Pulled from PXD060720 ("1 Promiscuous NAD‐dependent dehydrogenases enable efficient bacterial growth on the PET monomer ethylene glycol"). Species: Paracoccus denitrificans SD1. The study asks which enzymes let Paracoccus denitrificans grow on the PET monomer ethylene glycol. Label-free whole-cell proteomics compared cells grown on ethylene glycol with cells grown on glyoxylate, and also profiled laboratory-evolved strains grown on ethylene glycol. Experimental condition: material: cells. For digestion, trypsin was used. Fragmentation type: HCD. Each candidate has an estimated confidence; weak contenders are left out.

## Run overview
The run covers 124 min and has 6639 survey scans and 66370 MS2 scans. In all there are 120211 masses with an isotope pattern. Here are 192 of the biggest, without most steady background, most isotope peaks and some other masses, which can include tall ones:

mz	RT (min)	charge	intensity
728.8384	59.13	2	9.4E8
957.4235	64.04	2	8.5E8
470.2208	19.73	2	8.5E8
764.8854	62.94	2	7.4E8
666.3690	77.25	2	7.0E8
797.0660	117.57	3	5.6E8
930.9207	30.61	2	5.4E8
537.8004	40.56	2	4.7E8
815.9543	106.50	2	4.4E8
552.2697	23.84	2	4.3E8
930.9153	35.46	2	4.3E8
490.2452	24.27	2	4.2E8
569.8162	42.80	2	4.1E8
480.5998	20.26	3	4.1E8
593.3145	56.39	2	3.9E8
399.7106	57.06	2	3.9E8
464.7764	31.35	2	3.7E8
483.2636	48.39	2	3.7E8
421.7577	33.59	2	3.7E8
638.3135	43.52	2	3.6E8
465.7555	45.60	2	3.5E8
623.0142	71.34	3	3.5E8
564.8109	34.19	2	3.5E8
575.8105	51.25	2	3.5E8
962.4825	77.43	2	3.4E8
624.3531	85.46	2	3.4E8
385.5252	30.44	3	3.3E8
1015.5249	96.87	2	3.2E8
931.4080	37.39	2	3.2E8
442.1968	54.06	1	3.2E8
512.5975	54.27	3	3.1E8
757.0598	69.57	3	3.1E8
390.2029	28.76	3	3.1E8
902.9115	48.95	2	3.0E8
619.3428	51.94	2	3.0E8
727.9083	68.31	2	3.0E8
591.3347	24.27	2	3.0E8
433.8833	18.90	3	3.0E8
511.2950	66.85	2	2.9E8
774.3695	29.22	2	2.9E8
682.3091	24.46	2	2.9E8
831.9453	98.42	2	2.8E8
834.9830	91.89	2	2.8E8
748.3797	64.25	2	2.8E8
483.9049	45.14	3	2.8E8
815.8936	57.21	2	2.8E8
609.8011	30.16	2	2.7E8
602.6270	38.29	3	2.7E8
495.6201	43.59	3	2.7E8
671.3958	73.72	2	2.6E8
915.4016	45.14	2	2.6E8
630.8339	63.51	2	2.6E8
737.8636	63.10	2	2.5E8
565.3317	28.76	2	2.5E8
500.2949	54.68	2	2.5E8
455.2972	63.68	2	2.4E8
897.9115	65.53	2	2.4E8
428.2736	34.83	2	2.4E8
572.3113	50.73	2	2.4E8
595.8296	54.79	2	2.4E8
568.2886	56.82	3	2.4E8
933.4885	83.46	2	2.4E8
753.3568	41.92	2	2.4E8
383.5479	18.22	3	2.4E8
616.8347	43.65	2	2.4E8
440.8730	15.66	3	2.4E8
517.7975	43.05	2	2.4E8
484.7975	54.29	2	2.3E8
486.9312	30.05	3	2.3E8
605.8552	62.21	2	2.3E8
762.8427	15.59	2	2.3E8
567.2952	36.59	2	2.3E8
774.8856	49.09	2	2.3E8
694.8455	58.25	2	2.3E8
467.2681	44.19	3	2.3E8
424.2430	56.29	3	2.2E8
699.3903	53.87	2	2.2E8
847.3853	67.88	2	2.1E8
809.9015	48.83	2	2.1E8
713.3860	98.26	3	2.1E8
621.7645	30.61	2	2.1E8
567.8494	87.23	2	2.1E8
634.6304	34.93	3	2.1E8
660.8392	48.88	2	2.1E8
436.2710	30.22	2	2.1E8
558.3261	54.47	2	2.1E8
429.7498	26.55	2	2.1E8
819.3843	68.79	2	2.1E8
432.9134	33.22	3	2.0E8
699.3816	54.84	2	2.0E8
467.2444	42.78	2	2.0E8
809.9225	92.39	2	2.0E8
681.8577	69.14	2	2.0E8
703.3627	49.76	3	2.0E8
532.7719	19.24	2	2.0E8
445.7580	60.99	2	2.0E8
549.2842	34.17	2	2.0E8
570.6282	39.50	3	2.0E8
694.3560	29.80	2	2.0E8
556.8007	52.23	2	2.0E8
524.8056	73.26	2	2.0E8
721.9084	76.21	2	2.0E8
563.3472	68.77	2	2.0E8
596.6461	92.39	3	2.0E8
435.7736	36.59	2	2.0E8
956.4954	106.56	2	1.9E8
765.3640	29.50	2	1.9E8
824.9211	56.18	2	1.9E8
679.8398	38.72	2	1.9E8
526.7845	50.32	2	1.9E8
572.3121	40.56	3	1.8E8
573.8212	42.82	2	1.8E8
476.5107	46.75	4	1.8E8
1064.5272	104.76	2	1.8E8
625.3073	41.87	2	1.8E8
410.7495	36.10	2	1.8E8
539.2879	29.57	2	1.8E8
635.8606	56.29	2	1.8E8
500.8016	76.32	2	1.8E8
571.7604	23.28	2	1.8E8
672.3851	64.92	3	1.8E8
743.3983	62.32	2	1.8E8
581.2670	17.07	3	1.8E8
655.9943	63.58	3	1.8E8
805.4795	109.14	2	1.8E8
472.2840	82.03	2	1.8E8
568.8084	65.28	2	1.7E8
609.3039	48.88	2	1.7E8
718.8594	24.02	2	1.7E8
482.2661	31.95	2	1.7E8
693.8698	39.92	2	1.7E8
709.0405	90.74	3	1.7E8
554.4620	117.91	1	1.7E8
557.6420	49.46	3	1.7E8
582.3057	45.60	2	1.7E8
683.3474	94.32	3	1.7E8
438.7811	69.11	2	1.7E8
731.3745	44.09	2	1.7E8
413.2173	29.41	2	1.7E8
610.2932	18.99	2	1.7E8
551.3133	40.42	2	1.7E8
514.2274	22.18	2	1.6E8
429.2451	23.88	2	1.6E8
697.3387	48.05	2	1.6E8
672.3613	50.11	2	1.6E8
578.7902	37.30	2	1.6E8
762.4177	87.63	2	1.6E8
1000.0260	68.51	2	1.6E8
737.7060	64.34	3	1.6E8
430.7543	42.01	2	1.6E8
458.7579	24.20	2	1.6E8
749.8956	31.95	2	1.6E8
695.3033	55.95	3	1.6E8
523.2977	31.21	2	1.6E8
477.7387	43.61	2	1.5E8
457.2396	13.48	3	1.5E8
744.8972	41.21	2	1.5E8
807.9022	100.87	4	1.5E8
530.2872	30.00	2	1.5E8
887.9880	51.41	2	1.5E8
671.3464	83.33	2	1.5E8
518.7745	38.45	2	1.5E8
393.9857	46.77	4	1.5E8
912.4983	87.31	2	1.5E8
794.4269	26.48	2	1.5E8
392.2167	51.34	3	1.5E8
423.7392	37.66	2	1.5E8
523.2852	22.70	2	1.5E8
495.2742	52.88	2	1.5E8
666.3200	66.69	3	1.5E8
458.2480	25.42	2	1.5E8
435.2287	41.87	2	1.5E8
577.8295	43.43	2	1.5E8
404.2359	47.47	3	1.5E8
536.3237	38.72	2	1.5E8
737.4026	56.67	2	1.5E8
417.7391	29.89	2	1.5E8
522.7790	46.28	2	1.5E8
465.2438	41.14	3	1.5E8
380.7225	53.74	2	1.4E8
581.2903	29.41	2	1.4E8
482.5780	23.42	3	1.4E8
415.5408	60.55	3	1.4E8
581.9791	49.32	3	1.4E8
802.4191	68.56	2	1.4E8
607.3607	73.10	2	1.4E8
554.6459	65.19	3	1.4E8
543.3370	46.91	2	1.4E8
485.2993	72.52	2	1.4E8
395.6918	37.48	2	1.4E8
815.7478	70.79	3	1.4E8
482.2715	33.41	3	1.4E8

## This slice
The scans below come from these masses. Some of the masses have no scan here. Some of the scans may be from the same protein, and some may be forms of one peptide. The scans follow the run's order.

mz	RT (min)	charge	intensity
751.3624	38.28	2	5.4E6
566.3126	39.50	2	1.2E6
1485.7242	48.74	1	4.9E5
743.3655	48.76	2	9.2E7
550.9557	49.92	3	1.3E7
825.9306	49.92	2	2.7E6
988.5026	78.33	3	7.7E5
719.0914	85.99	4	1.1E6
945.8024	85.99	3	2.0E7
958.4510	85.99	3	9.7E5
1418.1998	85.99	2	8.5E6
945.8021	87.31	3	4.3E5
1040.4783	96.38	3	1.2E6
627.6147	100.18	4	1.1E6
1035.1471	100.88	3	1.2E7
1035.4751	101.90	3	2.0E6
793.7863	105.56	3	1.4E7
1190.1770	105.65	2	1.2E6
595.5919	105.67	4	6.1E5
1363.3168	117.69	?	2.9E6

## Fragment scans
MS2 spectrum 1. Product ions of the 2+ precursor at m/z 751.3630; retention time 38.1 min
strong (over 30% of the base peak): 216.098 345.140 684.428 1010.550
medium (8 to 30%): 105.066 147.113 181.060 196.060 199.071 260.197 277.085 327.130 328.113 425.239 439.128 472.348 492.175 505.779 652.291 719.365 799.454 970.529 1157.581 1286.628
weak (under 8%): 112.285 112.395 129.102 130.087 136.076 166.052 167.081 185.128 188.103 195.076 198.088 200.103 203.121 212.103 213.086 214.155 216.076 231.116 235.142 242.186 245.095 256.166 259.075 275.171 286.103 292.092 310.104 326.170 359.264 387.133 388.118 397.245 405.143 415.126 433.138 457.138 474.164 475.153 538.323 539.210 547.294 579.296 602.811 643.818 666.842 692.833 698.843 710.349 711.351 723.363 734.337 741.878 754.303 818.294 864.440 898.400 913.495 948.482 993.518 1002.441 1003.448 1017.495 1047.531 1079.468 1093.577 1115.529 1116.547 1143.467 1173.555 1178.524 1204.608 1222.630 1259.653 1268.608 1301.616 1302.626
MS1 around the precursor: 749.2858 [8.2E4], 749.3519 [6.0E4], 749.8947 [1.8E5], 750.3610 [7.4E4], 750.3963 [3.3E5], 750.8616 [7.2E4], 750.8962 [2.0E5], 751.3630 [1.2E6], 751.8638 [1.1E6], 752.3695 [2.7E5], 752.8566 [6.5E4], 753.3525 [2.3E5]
Possible peptides:
* SQEM(ox)PNDPDLVIK: confident
Identified fragments: y9 = 1010.550 | b2 = 216.098 | b3 = 345.140 | y6 = 684.428 | internal EM(ox) = 277.085 | y2 = 260.197 | y9++ = 505.779 | b4 = 492.175 | parent-CH4SO++ = 719.365 | y1 = 147.113 | b3-H2O = 327.130 | y4 = 472.348 | y11 = 1286.628 | b2-NH3 = 199.071 | y10 = 1157.581 | internal PDLV = 425.239 | y7 = 799.454 | b3-NH3 = 328.113 | internal PNDPDL = 652.291 | internal EM(ox)-H2O = 259.075 | y3 = 359.264 | y8 = 913.495 | y1-H2O = 129.102 | y10++ = 579.296 | internal DP = 213.086 | internal PDL = 326.170 | y1-NH3 = 130.087 | y11-CH4SO = 1222.630 | y10-CH4SO++ = 547.294 | b4-H2O = 474.164 | internal PDLVI = 538.323 | b4-NH3 = 475.153 | y11-H2O = 1268.608 | y9-NH3 = 993.518 | internal QEM(ox) = 405.143 | internal PNDPD = 539.210 | b7-CH4SO = 754.303 | b11-CH4SO = 1178.524 | b10 = 1143.467 | y12-H2O++ = 698.843 | internal QEM(ox)-H2O = 387.133 | a2 = 188.103 | internal M(ox)P = 245.095 | b10-CH4SO = 1079.468 | internal PN = 212.103 | b2-H2O = 198.088 | b7 = 818.294 | y2-H2O = 242.186 | y11++ = 643.818

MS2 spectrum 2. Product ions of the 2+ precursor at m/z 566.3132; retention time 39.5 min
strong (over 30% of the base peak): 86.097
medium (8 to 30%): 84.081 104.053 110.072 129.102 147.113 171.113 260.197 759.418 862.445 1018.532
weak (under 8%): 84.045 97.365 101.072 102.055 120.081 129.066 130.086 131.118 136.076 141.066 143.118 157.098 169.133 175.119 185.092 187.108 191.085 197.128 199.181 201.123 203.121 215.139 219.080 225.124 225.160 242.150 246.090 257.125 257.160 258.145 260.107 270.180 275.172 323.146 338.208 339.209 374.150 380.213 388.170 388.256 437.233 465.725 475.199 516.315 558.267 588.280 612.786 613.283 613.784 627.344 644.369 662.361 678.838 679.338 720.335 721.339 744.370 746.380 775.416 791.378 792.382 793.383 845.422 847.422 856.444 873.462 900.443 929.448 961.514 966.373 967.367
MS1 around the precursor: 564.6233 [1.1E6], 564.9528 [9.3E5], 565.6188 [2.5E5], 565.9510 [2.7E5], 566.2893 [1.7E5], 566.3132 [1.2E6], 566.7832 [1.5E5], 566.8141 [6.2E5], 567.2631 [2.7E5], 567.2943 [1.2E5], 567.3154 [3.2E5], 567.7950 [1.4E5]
Possible peptides:
* IGVSMQQLQK: confident
Identified fragments: immonium L/I = 86.097 | y7 = 862.445 | y1 = 147.113 | y1-H2O = 129.102 | immonium M = 104.053 | y9 = 1018.532 | b2 = 171.113 | immonium K-NH3 = 84.081 | y1-NH3 = 130.086 | internal GV = 157.098 | y6 = 775.416 | immonium Q = 101.072 | internal QL = 242.150 | y5 = 644.369 | y5-NH3 = 627.344 | immonium Q-NH3 = 84.045 | y3 = 388.256 | y4 = 516.315 | y8 = 961.514 | y2-NH3 = 258.145 | a2 = 143.118 | y2 = 275.172 | internal SM = 219.080 | internal SMQQ = 475.199 | internal VS = 187.108 | internal MQ = 260.107 | internal QQ = 257.125 | internal SM-CO = 191.085 | b3 = 270.180 | y2-H2O = 257.160 | y7-NH3 = 845.422 | b7 = 744.370

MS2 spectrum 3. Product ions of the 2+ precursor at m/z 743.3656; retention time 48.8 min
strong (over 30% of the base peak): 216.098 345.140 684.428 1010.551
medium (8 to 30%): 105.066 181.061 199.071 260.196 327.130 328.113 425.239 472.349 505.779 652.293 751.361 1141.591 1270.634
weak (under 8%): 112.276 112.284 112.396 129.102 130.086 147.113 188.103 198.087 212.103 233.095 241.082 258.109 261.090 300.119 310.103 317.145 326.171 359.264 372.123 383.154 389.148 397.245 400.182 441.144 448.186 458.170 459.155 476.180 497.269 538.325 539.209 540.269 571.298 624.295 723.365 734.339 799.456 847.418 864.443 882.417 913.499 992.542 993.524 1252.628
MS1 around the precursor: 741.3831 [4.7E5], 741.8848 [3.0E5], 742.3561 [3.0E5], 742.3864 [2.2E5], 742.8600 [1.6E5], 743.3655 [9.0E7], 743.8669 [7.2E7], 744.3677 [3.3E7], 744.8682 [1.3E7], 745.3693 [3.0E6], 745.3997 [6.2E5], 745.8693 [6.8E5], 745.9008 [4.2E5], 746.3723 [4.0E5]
Compared with scan 1, the neutral mass is about 15.99 Da lighter. The peaks in common include scan 1's y2, y3, y4, y6, y7, y8, y9 and y9++. Shifted by that mass, divided by the ion's charge: that scan's b4 to 476.180, y10 to 1141.591, y10++ to 571.298, y11 to 1270.634.
Possible peptides:
* SQEMPNDPDLVIK: confident
Identified fragments: b3 = 345.140 | y9 = 1010.551 | b2 = 216.098 | y6 = 684.428 | y9++ = 505.779 | b3-NH3 = 328.113 | y10 = 1141.591 | y11 = 1270.634 | b3-H2O = 327.130 | b2-NH3 = 199.071 | internal PDLV = 425.239 | y2 = 260.196 | y4 = 472.349 | internal PNDPDL = 652.293 | y1 = 147.113 | b4 = 476.180 | y7 = 799.456 | y8 = 913.499 | internal PDL = 326.171 | b4-NH3 = 459.155 | internal PNDPD = 539.209 | y3 = 359.264 | internal PDLVI = 538.325 | y11-H2O = 1252.628 | y10++ = 571.298 | a2 = 188.103 | internal QE = 258.109 | internal EM-CO = 233.095 | y1-NH3 = 130.086 | a3 = 317.145 | b4-H2O = 458.170 | y1-H2O = 129.102 | y9-NH3 = 993.524 | b2-H2O = 198.087 | internal PN = 212.103 | internal QEM = 389.148 | internal EM = 261.090 | a4 = 448.186 | y9-NH3++ = 497.269 | y9-H2O = 992.542

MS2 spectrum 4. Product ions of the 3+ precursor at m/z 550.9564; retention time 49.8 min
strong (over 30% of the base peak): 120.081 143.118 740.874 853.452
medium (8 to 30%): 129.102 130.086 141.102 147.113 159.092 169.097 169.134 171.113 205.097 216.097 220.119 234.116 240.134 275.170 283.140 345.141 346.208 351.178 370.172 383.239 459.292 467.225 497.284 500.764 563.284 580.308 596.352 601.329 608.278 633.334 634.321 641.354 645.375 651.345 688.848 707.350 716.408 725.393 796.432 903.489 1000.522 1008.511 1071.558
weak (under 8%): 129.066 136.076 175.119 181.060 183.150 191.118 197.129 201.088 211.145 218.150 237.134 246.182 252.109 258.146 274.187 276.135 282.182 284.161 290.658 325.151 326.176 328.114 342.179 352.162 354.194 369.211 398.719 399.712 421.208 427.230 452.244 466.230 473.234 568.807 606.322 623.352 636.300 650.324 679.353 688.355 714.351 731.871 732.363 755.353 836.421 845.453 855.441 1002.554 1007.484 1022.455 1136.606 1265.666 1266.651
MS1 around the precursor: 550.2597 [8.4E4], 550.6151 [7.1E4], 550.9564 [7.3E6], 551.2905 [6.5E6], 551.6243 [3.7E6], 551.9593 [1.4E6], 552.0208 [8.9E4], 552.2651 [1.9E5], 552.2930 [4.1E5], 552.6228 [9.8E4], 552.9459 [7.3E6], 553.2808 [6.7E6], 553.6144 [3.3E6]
Possible peptides:
* AVSQEKYEAWLAGAK: confident
Identified fragments: a2 = 143.118 | y13++ = 740.874 | y1-H2O = 129.102 | b2 = 171.113 | y9 = 1008.511 | y4 = 346.208 | y5 = 459.292 | immonium W = 159.092 | y3 = 275.170 | y1 = 147.113 | y11++ = 633.334 | y7 = 716.408 | b3-H2O = 240.134 | y6 = 645.375 | internal SQE = 345.141 | b12++ = 688.848 | y1-NH3 = 130.086 | y8 = 845.453 | y11 = 1265.666 | y10 = 1136.606 | immonium Y = 136.076 | y10++ = 568.807 | b3 = 258.146 | y12-H2O++ = 688.355 | y2 = 218.150 | y13-NH3++ = 732.363 | y13-H2O++ = 731.871 | internal EKY = 421.208 | internal SQEK = 473.234
Likely co-fragmented peptide: PANSPLAFGAEVNHVK, charge 3, m/z 550.96; its peaks: b2 = 169.097 | y2 = 246.182 | b3 = 283.140 | b4 = 370.172 | y3 = 383.239 | b5 = 467.225 | y4 = 497.284 | b6 = 580.308 | y5 = 596.352 | b7 = 651.345 | y6 = 725.393 | y7 = 796.432 | y8 = 853.452 | b9 = 855.441 | y9 = 1000.522 | y10 = 1071.558

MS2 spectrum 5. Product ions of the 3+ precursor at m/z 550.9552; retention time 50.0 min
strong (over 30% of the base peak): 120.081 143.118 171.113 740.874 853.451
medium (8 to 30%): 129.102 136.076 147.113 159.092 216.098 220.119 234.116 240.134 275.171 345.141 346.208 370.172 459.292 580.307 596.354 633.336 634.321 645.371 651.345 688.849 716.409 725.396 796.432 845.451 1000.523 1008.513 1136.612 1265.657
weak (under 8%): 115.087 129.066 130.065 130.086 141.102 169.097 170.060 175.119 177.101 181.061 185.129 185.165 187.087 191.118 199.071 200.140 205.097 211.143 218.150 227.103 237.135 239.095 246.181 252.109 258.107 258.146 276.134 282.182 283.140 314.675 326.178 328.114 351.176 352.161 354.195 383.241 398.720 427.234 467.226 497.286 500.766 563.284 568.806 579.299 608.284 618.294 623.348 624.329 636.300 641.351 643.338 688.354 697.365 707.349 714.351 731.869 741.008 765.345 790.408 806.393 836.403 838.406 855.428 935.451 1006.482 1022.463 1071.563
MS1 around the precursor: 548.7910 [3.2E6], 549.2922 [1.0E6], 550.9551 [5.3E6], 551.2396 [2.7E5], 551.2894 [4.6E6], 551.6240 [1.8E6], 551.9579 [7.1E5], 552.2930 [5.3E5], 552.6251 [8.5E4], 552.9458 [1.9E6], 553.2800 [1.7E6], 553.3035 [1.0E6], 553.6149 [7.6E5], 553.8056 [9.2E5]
Same precursor as scan 4 and at about the same time. The peaks in common include that scan's y7, y8, y9, y10, y10++, y11, y11++ and y13++.
Possible peptides:
* AVSQEKYEAWLAGAK: confident
Identified fragments: a2 = 143.118 | y13++ = 740.874 | b2 = 171.113 | y9 = 1008.513 | y1-H2O = 129.102 | y4 = 346.208 | internal SQ = 216.098 | immonium W = 159.092 | y5 = 459.292 | y1 = 147.113 | y3 = 275.171 | y7 = 716.409 | y6 = 645.371 | y8 = 845.451 | b3-H2O = 240.134 | y11 = 1265.657 | immonium Y = 136.076 | internal SQE = 345.141 | b12++ = 688.849 | y11++ = 633.336 | y10 = 1136.612 | y1-NH3 = 130.086 | y10++ = 568.806 | y13-H2O++ = 731.869 | y2 = 218.150 | y12-H2O++ = 688.354 | y11-H2O++ = 624.329 | b3 = 258.146 | internal AG = 129.066 | b9 = 1006.482 | b8 = 935.451 | internal LA = 185.129 | y6-NH3++ = 314.675 | internal QE = 258.107 | b6 = 643.338 | y14++ = 790.408 | y2-H2O = 200.140 | y12++ = 697.365

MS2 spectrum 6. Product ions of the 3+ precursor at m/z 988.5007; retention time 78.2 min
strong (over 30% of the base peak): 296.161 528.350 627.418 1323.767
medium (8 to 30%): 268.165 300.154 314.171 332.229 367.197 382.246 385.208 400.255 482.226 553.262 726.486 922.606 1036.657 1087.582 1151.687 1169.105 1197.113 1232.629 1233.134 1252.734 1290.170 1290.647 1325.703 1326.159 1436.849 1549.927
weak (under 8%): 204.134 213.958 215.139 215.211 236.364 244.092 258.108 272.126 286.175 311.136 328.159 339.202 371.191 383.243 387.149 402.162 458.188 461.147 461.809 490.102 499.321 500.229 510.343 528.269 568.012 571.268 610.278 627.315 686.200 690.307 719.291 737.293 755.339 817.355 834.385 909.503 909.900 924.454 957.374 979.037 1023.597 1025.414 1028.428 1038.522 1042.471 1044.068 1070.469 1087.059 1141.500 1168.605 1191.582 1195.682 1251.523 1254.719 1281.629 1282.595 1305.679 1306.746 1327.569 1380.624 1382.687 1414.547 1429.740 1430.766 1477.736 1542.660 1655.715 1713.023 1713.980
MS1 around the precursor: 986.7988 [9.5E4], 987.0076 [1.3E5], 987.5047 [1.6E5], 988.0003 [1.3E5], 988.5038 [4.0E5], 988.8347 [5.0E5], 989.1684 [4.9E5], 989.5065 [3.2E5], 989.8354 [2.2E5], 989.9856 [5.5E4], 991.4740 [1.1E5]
Possible peptides:
* EALADAGYSEDEYLLATDNPVVVPVGKK: confident
Identified fragments: y5 = 528.350 | y13 = 1323.767 | y6 = 627.418 | b3-H2O = 296.161 | b3 = 314.171 | y12 = 1252.734 | y22++ = 1197.113 | y14 = 1436.849 | y9 = 922.606 | y23++ isotope = 1233.134 | internal LAD = 300.154 | y24++ = 1290.170 | y10 = 1036.657 | b5-H2O = 482.226 | internal PVGK = 382.246 | y11 = 1151.687 | b4-H2O = 367.197 | y15 = 1549.927 | y23++ = 1232.629 | y7 = 726.486 | y3 = 332.229 | b4 = 385.208 | b6-H2O = 553.262 | y13-NH3 = 1306.746 | b7-H2O = 610.278 | b5 = 500.229 | b6 = 571.268 | y24-NH3++ = 1281.629 | y16 = 1713.023 | internal ADA = 258.108 | internal ATDN = 402.162 | b13 = 1414.547 | internal ALAD = 371.191 | b12 = 1251.523 | y20++ = 1087.059 | internal DAG = 244.092 | y21++ = 1168.605 | y18++ = 979.037 | y9++ = 461.809 | a3 = 286.175

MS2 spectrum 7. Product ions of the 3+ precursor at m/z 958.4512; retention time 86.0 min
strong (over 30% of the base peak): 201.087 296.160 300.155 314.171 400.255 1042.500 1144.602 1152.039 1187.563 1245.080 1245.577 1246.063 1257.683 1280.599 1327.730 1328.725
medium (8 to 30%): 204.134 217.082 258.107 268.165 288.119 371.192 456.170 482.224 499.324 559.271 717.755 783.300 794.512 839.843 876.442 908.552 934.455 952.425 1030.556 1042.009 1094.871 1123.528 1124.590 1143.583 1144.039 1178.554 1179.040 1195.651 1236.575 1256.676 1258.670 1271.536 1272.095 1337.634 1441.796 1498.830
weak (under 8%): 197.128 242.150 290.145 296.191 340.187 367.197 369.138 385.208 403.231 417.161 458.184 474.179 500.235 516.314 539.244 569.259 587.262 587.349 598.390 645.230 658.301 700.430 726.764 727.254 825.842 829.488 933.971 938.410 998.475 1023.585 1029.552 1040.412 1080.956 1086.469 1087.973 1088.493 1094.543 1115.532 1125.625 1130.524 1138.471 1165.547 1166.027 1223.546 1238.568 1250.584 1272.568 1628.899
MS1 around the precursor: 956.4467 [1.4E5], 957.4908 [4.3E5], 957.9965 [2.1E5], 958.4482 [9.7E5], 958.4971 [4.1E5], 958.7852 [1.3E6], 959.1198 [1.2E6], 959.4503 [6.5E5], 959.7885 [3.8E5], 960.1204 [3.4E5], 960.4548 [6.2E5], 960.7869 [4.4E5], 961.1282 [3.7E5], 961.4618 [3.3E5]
Against scan 6, the neutral mass is about 90.15 Da lighter. Recurring here: scan 6's b3, b4 and b5. Shifted by that mass, divided by the ion's charge: scan 6's y18++ to 933.971 (y17++ here), y21++ to 1123.528 (y20++ here), y22++ to 1152.039 (y21++ here), y23++ to 1187.563 (y22++ here), y24++ to 1245.080 (y23++ here).
Possible peptides:
* EALADAGYSEDEYLLATDNPVVVPVGK plus a calcium ion in place of two protons (+37.947 Da), site not determined: probable
Identified fragments: y4 = 400.255 | y23++ isotope = 1245.577 | b2 = 201.087 | y21++ = 1152.039 | y23++ = 1245.080 | y24++ = 1280.599 | y22++ = 1187.563 | b3 = 314.171 | b3-H2O = 296.160 | internal LAD = 300.155 | y5 = 499.324 | y20++ = 1123.528 | y2 = 204.134 | y19++ = 1042.009 | y8 = 794.512 | y22-NH3++ = 1179.040 | b5-H2O = 482.224 | internal ADA = 258.107 | y16++ = 876.442 | y9 = 908.552 | y23-NH3++ = 1236.575 | internal SE = 217.082 | internal ATD = 288.119 | y22-H2O++ = 1178.554 | internal ALAD = 371.192 | b4-H2O = 367.197 | internal PV = 197.128 | y18++ = 998.475 | y10 = 1023.585 | y6 = 598.390 | b4 = 385.208 | b5 = 500.235 | y17++ = 933.971

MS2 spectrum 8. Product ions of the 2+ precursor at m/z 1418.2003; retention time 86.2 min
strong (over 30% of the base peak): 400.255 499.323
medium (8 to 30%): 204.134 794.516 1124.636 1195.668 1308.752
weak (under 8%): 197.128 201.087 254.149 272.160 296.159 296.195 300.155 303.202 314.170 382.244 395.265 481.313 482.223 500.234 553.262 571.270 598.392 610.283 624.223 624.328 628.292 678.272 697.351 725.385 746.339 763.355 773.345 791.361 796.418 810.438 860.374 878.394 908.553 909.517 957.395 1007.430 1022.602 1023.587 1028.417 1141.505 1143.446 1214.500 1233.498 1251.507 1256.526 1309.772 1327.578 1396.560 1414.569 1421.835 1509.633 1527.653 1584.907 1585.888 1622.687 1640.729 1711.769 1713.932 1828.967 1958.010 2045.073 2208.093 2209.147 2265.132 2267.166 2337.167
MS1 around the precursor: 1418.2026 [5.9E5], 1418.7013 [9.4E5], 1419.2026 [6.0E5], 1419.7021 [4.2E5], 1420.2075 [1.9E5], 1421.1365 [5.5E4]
Relative to scan 7, the neutral mass is about 37.95 Da lighter. Shared peaks include scan 7's b5, y2, y4, y5, y6, y8, y9 and y10.
Possible peptides:
* EALADAGYSEDEYLLATDNPVVVPVGK: confident
Identified fragments: y4 = 400.255 | y5 = 499.323 | y12 = 1195.668 | y11 = 1124.636 | y2 = 204.134 | y13 = 1308.752 | y8 = 794.516 | y9 = 908.553 | y14 = 1421.835 | y6 = 598.392 | b8 = 791.361 | y10 = 1023.587 | b12 = 1251.507 | b13 = 1414.569 | b8-H2O = 773.345 | y21 = 2265.132 | b7-H2O = 610.283 | y4-H2O = 382.244 | b5-H2O = 482.223 | b14 = 1527.653 | b6-H2O = 553.262 | y15 = 1584.907 | internal PV = 197.128 | y17 = 1828.967 | b3 = 314.170 | b7 = 628.292 | b2 = 201.087 | b15 = 1640.729 | y18 = 1958.010 | b13-H2O = 1396.560 | b12-H2O = 1233.498 | internal PVG = 254.149 | y3 = 303.202 | b14-H2O = 1509.633 | y16 = 1713.932 | b3-H2O = 296.159 | b5 = 500.234 | internal PVVV = 395.265 | internal LAD = 300.155 | b16 = 1711.769 | b6 = 571.270 | b9 = 878.394 | y20 = 2208.093 | b10 = 1007.430 | b9-H2O = 860.374 | internal PVV = 296.195

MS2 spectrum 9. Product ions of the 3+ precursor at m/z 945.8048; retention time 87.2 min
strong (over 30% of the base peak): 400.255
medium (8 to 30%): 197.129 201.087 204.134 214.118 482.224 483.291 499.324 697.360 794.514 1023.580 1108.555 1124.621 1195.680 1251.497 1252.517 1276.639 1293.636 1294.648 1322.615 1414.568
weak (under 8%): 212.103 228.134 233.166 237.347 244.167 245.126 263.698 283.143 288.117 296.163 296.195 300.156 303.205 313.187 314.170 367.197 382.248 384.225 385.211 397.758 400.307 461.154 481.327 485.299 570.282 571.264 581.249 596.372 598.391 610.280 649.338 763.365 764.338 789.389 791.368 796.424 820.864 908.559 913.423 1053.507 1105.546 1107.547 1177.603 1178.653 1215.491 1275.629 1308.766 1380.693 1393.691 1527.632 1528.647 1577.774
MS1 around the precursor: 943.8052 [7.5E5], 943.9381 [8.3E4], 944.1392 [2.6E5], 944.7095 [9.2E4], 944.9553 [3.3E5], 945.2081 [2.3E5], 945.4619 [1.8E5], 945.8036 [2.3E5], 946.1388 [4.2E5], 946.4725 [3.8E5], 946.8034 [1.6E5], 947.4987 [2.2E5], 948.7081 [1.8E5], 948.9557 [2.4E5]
Same neutral mass as scan 8, at another charge. The peaks in common include that scan's y5, y6, y8, y9, y10, y11, y12 and y13.
Possible peptides:
* EALADAGYSEDEYLLATDNPVVVPVGK: confident
Identified fragments: y4 = 400.255 | y2 = 204.134 | y5 = 499.324 | y12 = 1195.680 | y8 = 794.514 | b12 = 1251.497 | internal PV = 197.129 | y11 = 1124.621 | b13 = 1414.568 | b5-H2O = 482.224 | y10 = 1023.580 | b2 = 201.087 | b3-H2O = 296.163 | b14 isotope = 1528.647 | y6 = 598.391 | b3 = 314.170 | internal PVV = 296.195 | y13 = 1308.766 | b14 = 1527.632 | internal LAD = 300.156 | y9 = 908.559 | b7-H2O = 610.280 | y12-NH3 = 1178.653 | b8 = 791.368 | a8 = 763.365 | b4-H2O = 367.197 | y3 = 303.205 | b6 = 571.264 | y8++ = 397.758 | b4 = 385.211 | internal SEDE = 461.154 | internal NP = 212.103 | y4-H2O = 382.248 | internal ATD = 288.117

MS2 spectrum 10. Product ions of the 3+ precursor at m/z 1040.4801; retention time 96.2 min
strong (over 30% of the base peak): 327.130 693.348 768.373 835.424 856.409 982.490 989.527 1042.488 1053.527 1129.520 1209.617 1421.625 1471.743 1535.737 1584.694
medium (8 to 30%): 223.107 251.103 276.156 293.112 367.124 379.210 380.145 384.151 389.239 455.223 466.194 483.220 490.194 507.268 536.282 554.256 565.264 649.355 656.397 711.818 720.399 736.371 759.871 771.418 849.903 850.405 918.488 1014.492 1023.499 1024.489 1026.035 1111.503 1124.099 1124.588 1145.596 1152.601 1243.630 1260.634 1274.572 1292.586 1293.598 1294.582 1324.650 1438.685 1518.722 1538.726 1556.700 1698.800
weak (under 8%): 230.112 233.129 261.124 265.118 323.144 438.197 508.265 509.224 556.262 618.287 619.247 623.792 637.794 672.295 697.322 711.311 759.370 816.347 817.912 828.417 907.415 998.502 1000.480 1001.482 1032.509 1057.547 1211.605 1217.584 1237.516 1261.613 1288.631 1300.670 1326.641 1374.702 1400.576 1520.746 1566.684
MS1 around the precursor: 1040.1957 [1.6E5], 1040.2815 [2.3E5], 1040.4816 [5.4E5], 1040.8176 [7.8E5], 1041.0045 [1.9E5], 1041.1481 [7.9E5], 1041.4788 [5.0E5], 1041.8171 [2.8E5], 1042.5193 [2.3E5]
Possible peptides:
* AIGHQWYWSYEYPNDGVAFDALM(ox)LEK: confident
Identified fragments: y9 = 1053.527 | y14 = 1535.737 | b11 = 1421.625 | y14++ = 768.373 | b12 = 1584.694 | b7 = 856.409 | y8 = 982.490 | b8 = 1042.488 | y9-CH4SO = 989.527 | internal PND = 327.130 | y14-CH4SO = 1471.743 | b9 = 1129.520 | y7 = 835.424 | b6 = 693.348 | y11 = 1209.617 | y6 = 720.399 | b5 = 507.268 | internal PNDG = 384.151 | b9-H2O = 1111.503 | y15++ isotope = 850.405 | internal PNDGV = 483.220 | b10 isotope = 1293.598 | y12 = 1324.650 | b10 = 1292.586 | y8-CH4SO = 918.488 | y10 = 1152.601 | internal YE = 293.112 | internal SYE = 380.145 | b10-H2O = 1274.572 | y14-CH4SO++ = 736.371 | b8-H2O = 1024.489 | internal SY = 251.103 | y13 = 1438.685 | internal SY-CO = 223.107 | y15++ = 849.903 | y3 = 389.239 | a8 = 1014.492 | b9++ = 565.264 | a12 = 1556.700 | y6-CH4SO = 656.397 | y15 = 1698.800 | y2 = 276.156 | y14-NH3 = 1518.722 | internal YPND = 490.194 | y5 = 649.355 | y7-CH4SO = 771.418 | internal PNDGVA = 554.256 | y14-H2O++ isotope = 759.871 | b4 = 379.210 | y14-H2O++ = 759.370 | internal YE-CO = 265.118 | a7 = 828.417 | b11++ = 711.311 | b9-H2O++ = 556.262 | internal YP = 261.124 | internal GHQW = 509.224 | b12-H2O = 1566.684 | b10-H2O++ = 637.794 | internal GHQ = 323.144 | internal YP-CO = 233.129

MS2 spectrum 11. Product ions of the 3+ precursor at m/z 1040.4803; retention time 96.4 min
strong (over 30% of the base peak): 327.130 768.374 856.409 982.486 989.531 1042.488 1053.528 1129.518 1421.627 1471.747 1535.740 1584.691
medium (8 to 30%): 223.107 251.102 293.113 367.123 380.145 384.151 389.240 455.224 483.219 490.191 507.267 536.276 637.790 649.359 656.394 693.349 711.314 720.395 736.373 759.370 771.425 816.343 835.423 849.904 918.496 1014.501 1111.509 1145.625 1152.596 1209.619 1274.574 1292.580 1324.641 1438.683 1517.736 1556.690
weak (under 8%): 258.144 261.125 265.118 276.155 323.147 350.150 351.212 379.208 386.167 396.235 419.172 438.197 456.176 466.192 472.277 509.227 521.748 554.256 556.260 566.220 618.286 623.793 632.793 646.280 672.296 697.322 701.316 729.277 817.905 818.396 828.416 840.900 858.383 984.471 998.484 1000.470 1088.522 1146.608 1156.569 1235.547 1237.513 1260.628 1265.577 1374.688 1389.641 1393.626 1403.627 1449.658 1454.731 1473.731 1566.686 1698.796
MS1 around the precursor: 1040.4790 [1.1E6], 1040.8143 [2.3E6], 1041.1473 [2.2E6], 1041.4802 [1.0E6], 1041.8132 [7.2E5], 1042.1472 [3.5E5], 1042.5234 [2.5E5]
The same precursor as scan 10 and at about the same time. Shared peaks include scan 10's y10, y11, y12, y13, y14, y14++, y15 and y15++.
Possible peptides:
* AIGHQWYWSYEYPNDGVAFDALM(ox)LEK: confident
Identified fragments: y9 = 1053.528 | y14 = 1535.740 | b11 = 1421.627 | b12 = 1584.691 | b7 = 856.409 | y14++ = 768.374 | b8 = 1042.488 | y8 = 982.486 | internal PND = 327.130 | y9-CH4SO = 989.531 | y14-CH4SO = 1471.747 | b9 = 1129.518 | b6 = 693.349 | y11 = 1209.619 | y7 = 835.423 | b9-H2O = 1111.509 | internal PNDG = 384.151 | internal PNDGV = 483.219 | y6 = 720.395 | y12 = 1324.641 | y15++ = 849.904 | b5 = 507.267 | y13 = 1438.683 | internal YE = 293.113 | b10 = 1292.580 | y8-CH4SO = 918.496 | internal SYE = 380.145 | b10-H2O = 1274.574 | internal SY = 251.102 | y4 = 536.276 | y3 = 389.240 | y11-CH4SO = 1145.625 | y14-CH4SO++ = 736.373 | b11++ = 711.314 | internal SY-CO = 223.107 | y10 = 1152.596 | y6-CH4SO = 656.394 | y5 = 649.359 | a12 = 1556.690 | y7-CH4SO = 771.425 | y14-H2O = 1517.736 | b10-H2O++ = 637.790 | internal YPND = 490.191 | y14-H2O++ = 759.370 | y15 = 1698.796 | internal PNDGVA = 554.256 | b9-H2O++ = 556.260 | y2 = 276.155 | b4 = 379.208 | a7 = 828.416 | y4-CH4SO = 472.277 | internal GHQ = 323.147 | a11 = 1393.626 | internal YE-CO = 265.118 | y7-NH3 = 818.396 | y15-CH4SO++ = 817.905 | b11-H2O = 1403.627 | internal WY = 350.150 | b12-H2O = 1566.686 | y13-CH4SO = 1374.688 | b8++ = 521.748 | internal YP = 261.125 | y2-H2O = 258.144 | y15-H2O++ = 840.900 | internal YEY = 456.176 | internal GHQW = 509.227 | a4 = 351.212 | internal WSYE = 566.220 | internal NDGV = 386.167

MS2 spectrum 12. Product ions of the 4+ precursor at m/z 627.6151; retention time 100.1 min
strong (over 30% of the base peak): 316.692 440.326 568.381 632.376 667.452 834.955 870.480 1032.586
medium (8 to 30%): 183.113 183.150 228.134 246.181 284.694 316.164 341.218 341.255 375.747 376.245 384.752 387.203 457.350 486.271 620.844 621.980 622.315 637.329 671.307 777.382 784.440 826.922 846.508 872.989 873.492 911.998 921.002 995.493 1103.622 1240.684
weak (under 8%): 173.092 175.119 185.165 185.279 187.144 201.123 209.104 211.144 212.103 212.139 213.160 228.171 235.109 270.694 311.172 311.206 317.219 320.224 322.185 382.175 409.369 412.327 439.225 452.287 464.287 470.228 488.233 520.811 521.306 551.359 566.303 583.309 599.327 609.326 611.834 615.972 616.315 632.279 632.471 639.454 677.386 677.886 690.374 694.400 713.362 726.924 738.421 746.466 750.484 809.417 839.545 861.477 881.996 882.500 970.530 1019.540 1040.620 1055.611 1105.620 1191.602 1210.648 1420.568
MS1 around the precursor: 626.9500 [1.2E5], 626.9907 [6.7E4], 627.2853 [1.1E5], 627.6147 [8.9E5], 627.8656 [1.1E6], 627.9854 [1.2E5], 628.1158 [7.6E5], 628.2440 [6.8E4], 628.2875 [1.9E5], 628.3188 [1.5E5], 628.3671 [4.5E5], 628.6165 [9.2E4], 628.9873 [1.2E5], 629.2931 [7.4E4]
Possible peptides:
* KVLVQVTATDVIHAWTIPAFAVK: confident
Identified fragments: y6 = 632.376 | b5 = 568.381 | b6 = 667.452 | b4 = 440.326 | y6++ = 316.692 | y15++ = 834.955 | y9 = 1032.586 | y16++ = 870.480 | internal PAFA = 387.203 | y10 = 1103.622 | y17++ = 921.002 | y11++ = 620.844 | y8 = 846.508 | y11 = 1240.684 | internal VQ = 228.134 | b7++ = 384.752 | b16-NH3++ = 873.492 | y2 = 246.181 | internal PAF = 316.164 | b7-NH3++ = 376.245 | b7-H2O++ = 375.747 | y14++ = 784.440 | b16-H2O++ = 872.989 | b3 = 341.255 | internal LVQ = 341.218 | b5++ = 284.694 | internal VT-H2O = 183.113 | internal PAFAV = 486.271 | y17-H2O++ = 911.998 | y4 = 464.287 | b7-H2O = 750.484 | b16++ isotope = 882.500 | internal VL = 213.160 | b5-NH3 = 551.359 | internal TA = 173.092 | a4 = 412.327 | b2 = 228.171 | b2-NH3 = 211.144 | internal VT = 201.123 | a6 = 639.454 | b16++ = 881.996 | y18++ = 970.530 | y13++ = 726.924 | y16-H2O++ = 861.477 | y12++ isotope = 677.886 | internal IHA = 322.185 | internal VL-CO = 185.165 | b8 = 839.545 | b13-NH3++ = 694.400 | y3 = 317.219 | internal HA = 209.104 | b10 = 1055.611 | y12++ = 677.386 | y11-H2O++ = 611.834

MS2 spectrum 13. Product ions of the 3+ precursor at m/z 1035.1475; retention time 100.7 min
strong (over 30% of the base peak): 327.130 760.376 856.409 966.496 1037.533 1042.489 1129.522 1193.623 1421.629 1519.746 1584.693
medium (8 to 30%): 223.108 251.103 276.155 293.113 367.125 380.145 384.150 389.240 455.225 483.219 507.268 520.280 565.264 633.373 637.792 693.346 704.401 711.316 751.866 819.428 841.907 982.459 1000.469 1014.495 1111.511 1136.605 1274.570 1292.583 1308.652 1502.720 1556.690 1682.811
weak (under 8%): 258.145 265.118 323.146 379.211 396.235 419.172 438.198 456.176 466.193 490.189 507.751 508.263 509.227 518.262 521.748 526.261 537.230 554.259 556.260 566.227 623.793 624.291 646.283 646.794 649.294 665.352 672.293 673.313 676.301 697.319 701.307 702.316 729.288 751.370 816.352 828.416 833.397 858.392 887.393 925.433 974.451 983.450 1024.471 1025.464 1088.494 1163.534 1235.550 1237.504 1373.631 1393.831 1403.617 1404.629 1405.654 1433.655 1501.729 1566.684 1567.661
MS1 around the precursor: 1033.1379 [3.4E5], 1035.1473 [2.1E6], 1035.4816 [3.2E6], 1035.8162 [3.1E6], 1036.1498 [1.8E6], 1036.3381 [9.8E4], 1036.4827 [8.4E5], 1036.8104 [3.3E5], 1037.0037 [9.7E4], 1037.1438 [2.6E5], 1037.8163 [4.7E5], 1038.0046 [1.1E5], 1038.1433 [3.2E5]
Compared with scan 10, the neutral mass is about 16.00 Da lighter. Shared peaks include scan 10's b9, b9++, b10, b11, b11++, b12, y2 and y3. Moved by the same mass: that scan's y6 to 704.401, y7 to 819.428, y8 to 966.496, y9 to 1037.533, y10 to 1136.605.
Possible peptides:
* AIGHQWYWSYEYPNDGVAFDALMLEK: confident
Identified fragments: y14 = 1519.746 | y9 = 1037.533 | y14++ = 760.376 | b11 = 1421.629 | b7 = 856.409 | b12 = 1584.693 | b8 = 1042.489 | y8 = 966.496 | y11 = 1193.623 | b9 = 1129.522 | internal PND = 327.130 | b6 = 693.346 | y6 = 704.401 | y12 = 1308.652 | y7 = 819.428 | b9-H2O = 1111.511 | y15++ = 841.907 | y4 = 520.280 | b5 = 507.268 | internal PNDG = 384.150 | b10 = 1292.583 | internal YE = 293.113 | internal PNDGV = 483.219 | internal SYE = 380.145 | y10 = 1136.605 | y3 = 389.240 | b10-H2O = 1274.570 | y14-NH3 = 1502.720 | y2 = 276.155 | a12 = 1556.690 | internal SY-CO = 223.108 | internal SY = 251.103 | y15 = 1682.811 | y14-NH3++ = 751.866 | b10-H2O++ = 637.792 | b11++ = 711.316 | a8 = 1014.495 | b9++ = 565.264 | internal PNDGVA = 554.259 | y14-H2O = 1501.729 | internal YPND = 490.189 | y2-H2O = 258.145 | b9-H2O++ = 556.260 | y14-H2O++ = 751.370 | b11-H2O isotope = 1404.629 | a7 = 828.416 | internal YE-CO = 265.118 | b11-H2O++ = 702.316 | b12-NH3 = 1567.661 | b8++ = 521.748 | b10++ = 646.794 | b4 = 379.211 | a6 = 665.352 | b11-H2O = 1403.617 | internal GHQW = 509.227 | y13-NH3 = 1405.654 | b8-NH3 = 1025.464 | b12-H2O = 1566.684 | internal GHQ = 323.146 | internal YEY = 456.176 | internal WSYE = 566.227 | b8-H2O = 1024.471 | y15-NH3++ = 833.397

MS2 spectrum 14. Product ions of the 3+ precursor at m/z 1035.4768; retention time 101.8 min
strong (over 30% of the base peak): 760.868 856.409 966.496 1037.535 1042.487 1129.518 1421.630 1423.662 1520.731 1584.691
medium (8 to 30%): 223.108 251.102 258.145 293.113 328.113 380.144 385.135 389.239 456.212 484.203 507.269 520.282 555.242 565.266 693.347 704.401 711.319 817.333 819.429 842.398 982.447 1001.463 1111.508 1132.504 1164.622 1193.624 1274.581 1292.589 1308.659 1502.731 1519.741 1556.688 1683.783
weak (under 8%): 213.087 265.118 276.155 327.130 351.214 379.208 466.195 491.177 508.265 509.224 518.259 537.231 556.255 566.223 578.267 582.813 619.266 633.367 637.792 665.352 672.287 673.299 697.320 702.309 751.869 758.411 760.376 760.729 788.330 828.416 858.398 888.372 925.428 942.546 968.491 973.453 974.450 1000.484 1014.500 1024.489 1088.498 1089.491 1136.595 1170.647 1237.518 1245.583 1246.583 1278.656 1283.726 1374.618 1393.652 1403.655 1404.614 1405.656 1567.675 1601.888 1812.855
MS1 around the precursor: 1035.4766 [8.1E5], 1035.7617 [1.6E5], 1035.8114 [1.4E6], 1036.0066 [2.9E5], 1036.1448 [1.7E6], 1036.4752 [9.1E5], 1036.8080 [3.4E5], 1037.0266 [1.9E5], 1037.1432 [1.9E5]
Relative to scan 13, the neutral mass is about 0.99 Da heavier. Recurring here: scan 13's y4, y6, y7, y8, y9, y10, y11 and y12. Shifted by that mass, divided by the ion's charge: that scan's y14 to 1520.731, y14++ to 760.868, y15 to 1683.783, y15++ to 842.398.
Possible peptides:
* AIGHQWYWSYEYPN(deam)DGVAFDALMLEK: confident
Identified fragments: y14 = 1520.731 | y14++ = 760.868 | y9 = 1037.535 | b11 = 1421.630 | b7 = 856.409 | b12 = 1584.691 | y13 = 1423.662 | b8 = 1042.487 | b9 = 1129.518 | y8 = 966.496 | y11 = 1193.624 | b6 = 693.347 | b9-H2O = 1111.508 | internal PN(deam)D = 328.113 | y6 = 704.401 | internal YE = 293.113 | internal PN(deam)DGV = 484.203 | y4 = 520.282 | y7 = 819.429 | y15++ = 842.398 | y12 = 1308.659 | b10 = 1292.589 | y3 = 389.239 | b5 = 507.269 | internal SYE = 380.144 | internal SY = 251.102 | internal SY-CO = 223.108 | b10-H2O = 1274.581 | internal PN(deam)DG = 385.135 | y14-H2O = 1502.731 | b11++ = 711.319 | b9++ = 565.266 | internal PN(deam)DGVA = 555.242 | y15 = 1683.783 | y2-H2O = 258.145 | a12 = 1556.688 | y2 = 276.155 | b9-H2O++ = 556.255 | b11-H2O++ = 702.309 | y10 = 1136.595 | internal PN(deam) = 213.087 | a8 = 1014.500 | a7 = 828.416 | internal YE-CO = 265.118 | b10-H2O++ = 637.792 | y5 = 633.367 | b4 = 379.208 | b12-NH3 = 1567.675 | y13-H2O = 1405.656 | y14-H2O++ = 751.869 | b11-NH3 = 1404.614 | internal YPN(deam)D = 491.177 | internal GHQW = 509.224 | a6 = 665.352 | b8-H2O = 1024.489 | y16 = 1812.855 | internal WSYE = 566.223 | a4 = 351.214

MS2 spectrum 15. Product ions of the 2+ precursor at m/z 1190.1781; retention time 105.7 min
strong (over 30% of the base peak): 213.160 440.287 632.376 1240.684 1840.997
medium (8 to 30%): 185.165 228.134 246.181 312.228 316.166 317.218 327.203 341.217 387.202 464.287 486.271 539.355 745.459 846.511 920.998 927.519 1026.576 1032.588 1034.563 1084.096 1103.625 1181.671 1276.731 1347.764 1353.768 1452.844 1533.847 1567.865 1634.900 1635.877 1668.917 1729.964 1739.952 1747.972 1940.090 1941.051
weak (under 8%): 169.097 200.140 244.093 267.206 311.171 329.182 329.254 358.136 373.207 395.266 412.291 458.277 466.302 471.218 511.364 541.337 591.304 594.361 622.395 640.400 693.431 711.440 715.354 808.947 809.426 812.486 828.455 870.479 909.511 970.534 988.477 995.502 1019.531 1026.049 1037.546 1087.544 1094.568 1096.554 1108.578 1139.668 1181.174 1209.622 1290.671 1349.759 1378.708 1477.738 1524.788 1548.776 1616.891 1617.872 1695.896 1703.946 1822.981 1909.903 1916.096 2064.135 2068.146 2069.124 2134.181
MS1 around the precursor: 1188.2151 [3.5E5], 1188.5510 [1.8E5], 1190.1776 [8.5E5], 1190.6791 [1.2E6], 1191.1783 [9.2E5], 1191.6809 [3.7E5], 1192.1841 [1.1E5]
Relative to scan 12, this peptide measures about 128.09 Da lighter. The peaks in common include scan 12's y6, y8, y9, y10, y11, y16++, y17++ and y18++. Shifted by that mass: that scan's b3 to 213.160 (b2 here), b4 to 312.228 (b3 here), b5 to 440.287 (b4 here), b6 to 539.355 (b5 here), b8 to 711.440 (b7 here).
Possible peptides:
* VLVQVTATDVIHAWTIPAFAVK: confident
Identified fragments: y6 = 632.376 | y17 = 1840.997 | b4 = 440.287 | y11 = 1240.684 | b2 = 213.160 | y9 = 1032.588 | b16 = 1747.972 | y10 = 1103.625 | internal VQ = 228.134 | b16-H2O = 1729.964 | y12 = 1353.768 | b5 = 539.355 | y15 = 1668.917 | internal PAFA = 387.202 | b3 = 312.228 | y16 = 1739.952 | b13 = 1347.764 | b12 = 1276.731 | y3 = 317.218 | b10 = 1026.576 | y8 = 846.511 | parent-NH3++ = 1181.671 | y2 = 246.181 | internal PAFAV = 486.271 | a2 = 185.165 | y14 = 1567.865 | b14 = 1533.847 | y13 = 1452.844 | y17++ = 920.998 | internal PAF = 316.166 | internal LVQ = 341.217 | b9 = 927.519 | y4 = 464.287 | y20++ = 1084.096 | b15 = 1634.900 | y18 = 1940.090 | y7 = 745.459 | internal VQV = 327.203 | y19++ = 1034.563 | parent-H2O++ = 1181.174 | y19-NH3++ = 1026.049 | a5 = 511.364 | b6-H2O = 622.395 | b7 = 711.440 | b6 = 640.400 | b11 = 1139.668 | y18++ = 970.534 | b15-H2O = 1616.891 | b7-H2O = 693.431 | b15-NH3 = 1617.872 | b15-NH3++ = 809.426 | internal PA = 169.097 | b8 = 812.486 | internal QVT-H2O = 311.171 | b9-H2O = 909.511 | y19 = 2068.146 | internal VTAT = 373.207 | internal VQ-CO = 200.140 | a4 = 412.291 | b15-H2O++ = 808.947 | internal QVT = 329.182 | b20 = 2134.181 | y16++ = 870.479 | y17-H2O = 1822.981

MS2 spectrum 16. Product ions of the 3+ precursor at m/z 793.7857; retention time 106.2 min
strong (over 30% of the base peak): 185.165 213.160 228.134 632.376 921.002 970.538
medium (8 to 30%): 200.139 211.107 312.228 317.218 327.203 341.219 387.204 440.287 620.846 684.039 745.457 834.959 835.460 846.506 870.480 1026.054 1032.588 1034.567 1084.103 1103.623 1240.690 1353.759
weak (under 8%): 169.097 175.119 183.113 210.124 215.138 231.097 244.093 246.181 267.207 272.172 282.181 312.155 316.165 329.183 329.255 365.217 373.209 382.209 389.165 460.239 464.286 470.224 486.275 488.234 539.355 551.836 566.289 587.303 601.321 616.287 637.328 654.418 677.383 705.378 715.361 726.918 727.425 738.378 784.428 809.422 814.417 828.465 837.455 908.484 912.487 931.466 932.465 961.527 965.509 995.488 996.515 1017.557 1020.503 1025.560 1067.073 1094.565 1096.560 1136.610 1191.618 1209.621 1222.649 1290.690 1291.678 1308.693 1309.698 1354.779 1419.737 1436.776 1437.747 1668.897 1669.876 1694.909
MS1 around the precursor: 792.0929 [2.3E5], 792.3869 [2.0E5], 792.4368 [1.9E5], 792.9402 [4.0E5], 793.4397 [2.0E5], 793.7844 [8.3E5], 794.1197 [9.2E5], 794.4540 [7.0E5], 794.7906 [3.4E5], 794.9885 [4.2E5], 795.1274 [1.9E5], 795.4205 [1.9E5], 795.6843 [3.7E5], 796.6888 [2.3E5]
The same neutral mass as scan 15, at another charge and at about the same time. The peaks in common include scan 15's y11, y12, y15, y16++, y17++, y18++, y19++ and y20++.
Possible peptides:
* VLVQVTATDVIHAWTIPAFAVK: confident
Identified fragments: b2 = 213.160 | a2 = 185.165 | y17++ = 921.002 | internal VQ = 228.134 | y6 = 632.376 | y18++ = 970.538 | y11 = 1240.690 | y9 = 1032.588 | y10 = 1103.623 | b4 = 440.287 | y19-NH3++ = 1026.054 | y19++ = 1034.567 | b3 = 312.228 | y8 = 846.506 | y16++ = 870.480 | internal VQV = 327.203 | y15++ isotope = 835.460 | internal LVQ = 341.219 | internal PAFA = 387.204 | y20++ = 1084.103 | y12 = 1353.759 | y11++ = 620.846 | internal VQ-CO = 200.139 | y15++ = 834.959 | y3 = 317.218 | y7 = 745.457 | y2 = 246.181 | internal PAF = 316.165 | y19-H2O++ = 1025.560 | internal PA = 169.097 | y14++ = 784.428 | y12++ = 677.383 | y17-NH3++ = 912.487 | y18-H2O++ = 961.527 | internal IPA = 282.181 | y4 = 464.286 | internal TATD = 389.165 | y15 = 1668.897 | y13++ = 726.918 | internal QVT = 329.183 | internal VTAT = 373.209 | b5 = 539.355 | internal TI = 215.138

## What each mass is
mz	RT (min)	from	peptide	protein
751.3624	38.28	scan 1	SQEM(ox)PNDPDLVIK	ctaC
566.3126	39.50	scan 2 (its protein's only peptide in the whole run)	IGVSMQQLQK	Transcriptional regulator, XRE family (A1B4Q9) (rests on one peptide)
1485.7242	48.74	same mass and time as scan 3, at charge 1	SQEMPNDPDLVIK	ctaC
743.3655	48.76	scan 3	SQEMPNDPDLVIK	ctaC
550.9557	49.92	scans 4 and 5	AVSQEKYEAWLAGAK	ctaC
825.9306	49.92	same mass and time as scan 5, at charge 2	AVSQEKYEAWLAGAK	ctaC
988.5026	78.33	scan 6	EALADAGYSEDEYLLATDNPVVVPVGKK	ctaC
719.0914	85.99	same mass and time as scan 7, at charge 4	EALADAGYSEDEYLLATDNPVVVPVGK and a calcium ion in place of two protons (+37.947 Da), position not fixed by the fragments	ctaC
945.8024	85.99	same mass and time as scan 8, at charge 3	EALADAGYSEDEYLLATDNPVVVPVGK	ctaC
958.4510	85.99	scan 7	EALADAGYSEDEYLLATDNPVVVPVGK, carrying a calcium ion in place of two protons (+37.947 Da) at an undetermined site	ctaC
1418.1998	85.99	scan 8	EALADAGYSEDEYLLATDNPVVVPVGK	ctaC
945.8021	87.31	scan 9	EALADAGYSEDEYLLATDNPVVVPVGK	ctaC
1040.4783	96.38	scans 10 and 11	AIGHQWYWSYEYPNDGVAFDALM(ox)LEK	ctaC
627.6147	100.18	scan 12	KVLVQVTATDVIHAWTIPAFAVK	ctaC
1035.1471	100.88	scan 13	AIGHQWYWSYEYPNDGVAFDALMLEK	ctaC
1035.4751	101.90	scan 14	AIGHQWYWSYEYPN(deam)DGVAFDALMLEK	ctaC
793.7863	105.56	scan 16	VLVQVTATDVIHAWTIPAFAVK	ctaC
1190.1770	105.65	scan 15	VLVQVTATDVIHAWTIPAFAVK	ctaC
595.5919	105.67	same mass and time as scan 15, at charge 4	VLVQVTATDVIHAWTIPAFAVK	ctaC
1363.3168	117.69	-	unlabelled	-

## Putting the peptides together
- Scans 1, 3, 4, 5, 6, 7, 8, 9, 10, 11, 12, 13, 14, 15 and 16: 7 peptides of Cytochrome c oxidase subunit 2 (ctaC, P08306). These scans cover residues 132-220 and 262-276 of its 298 residues.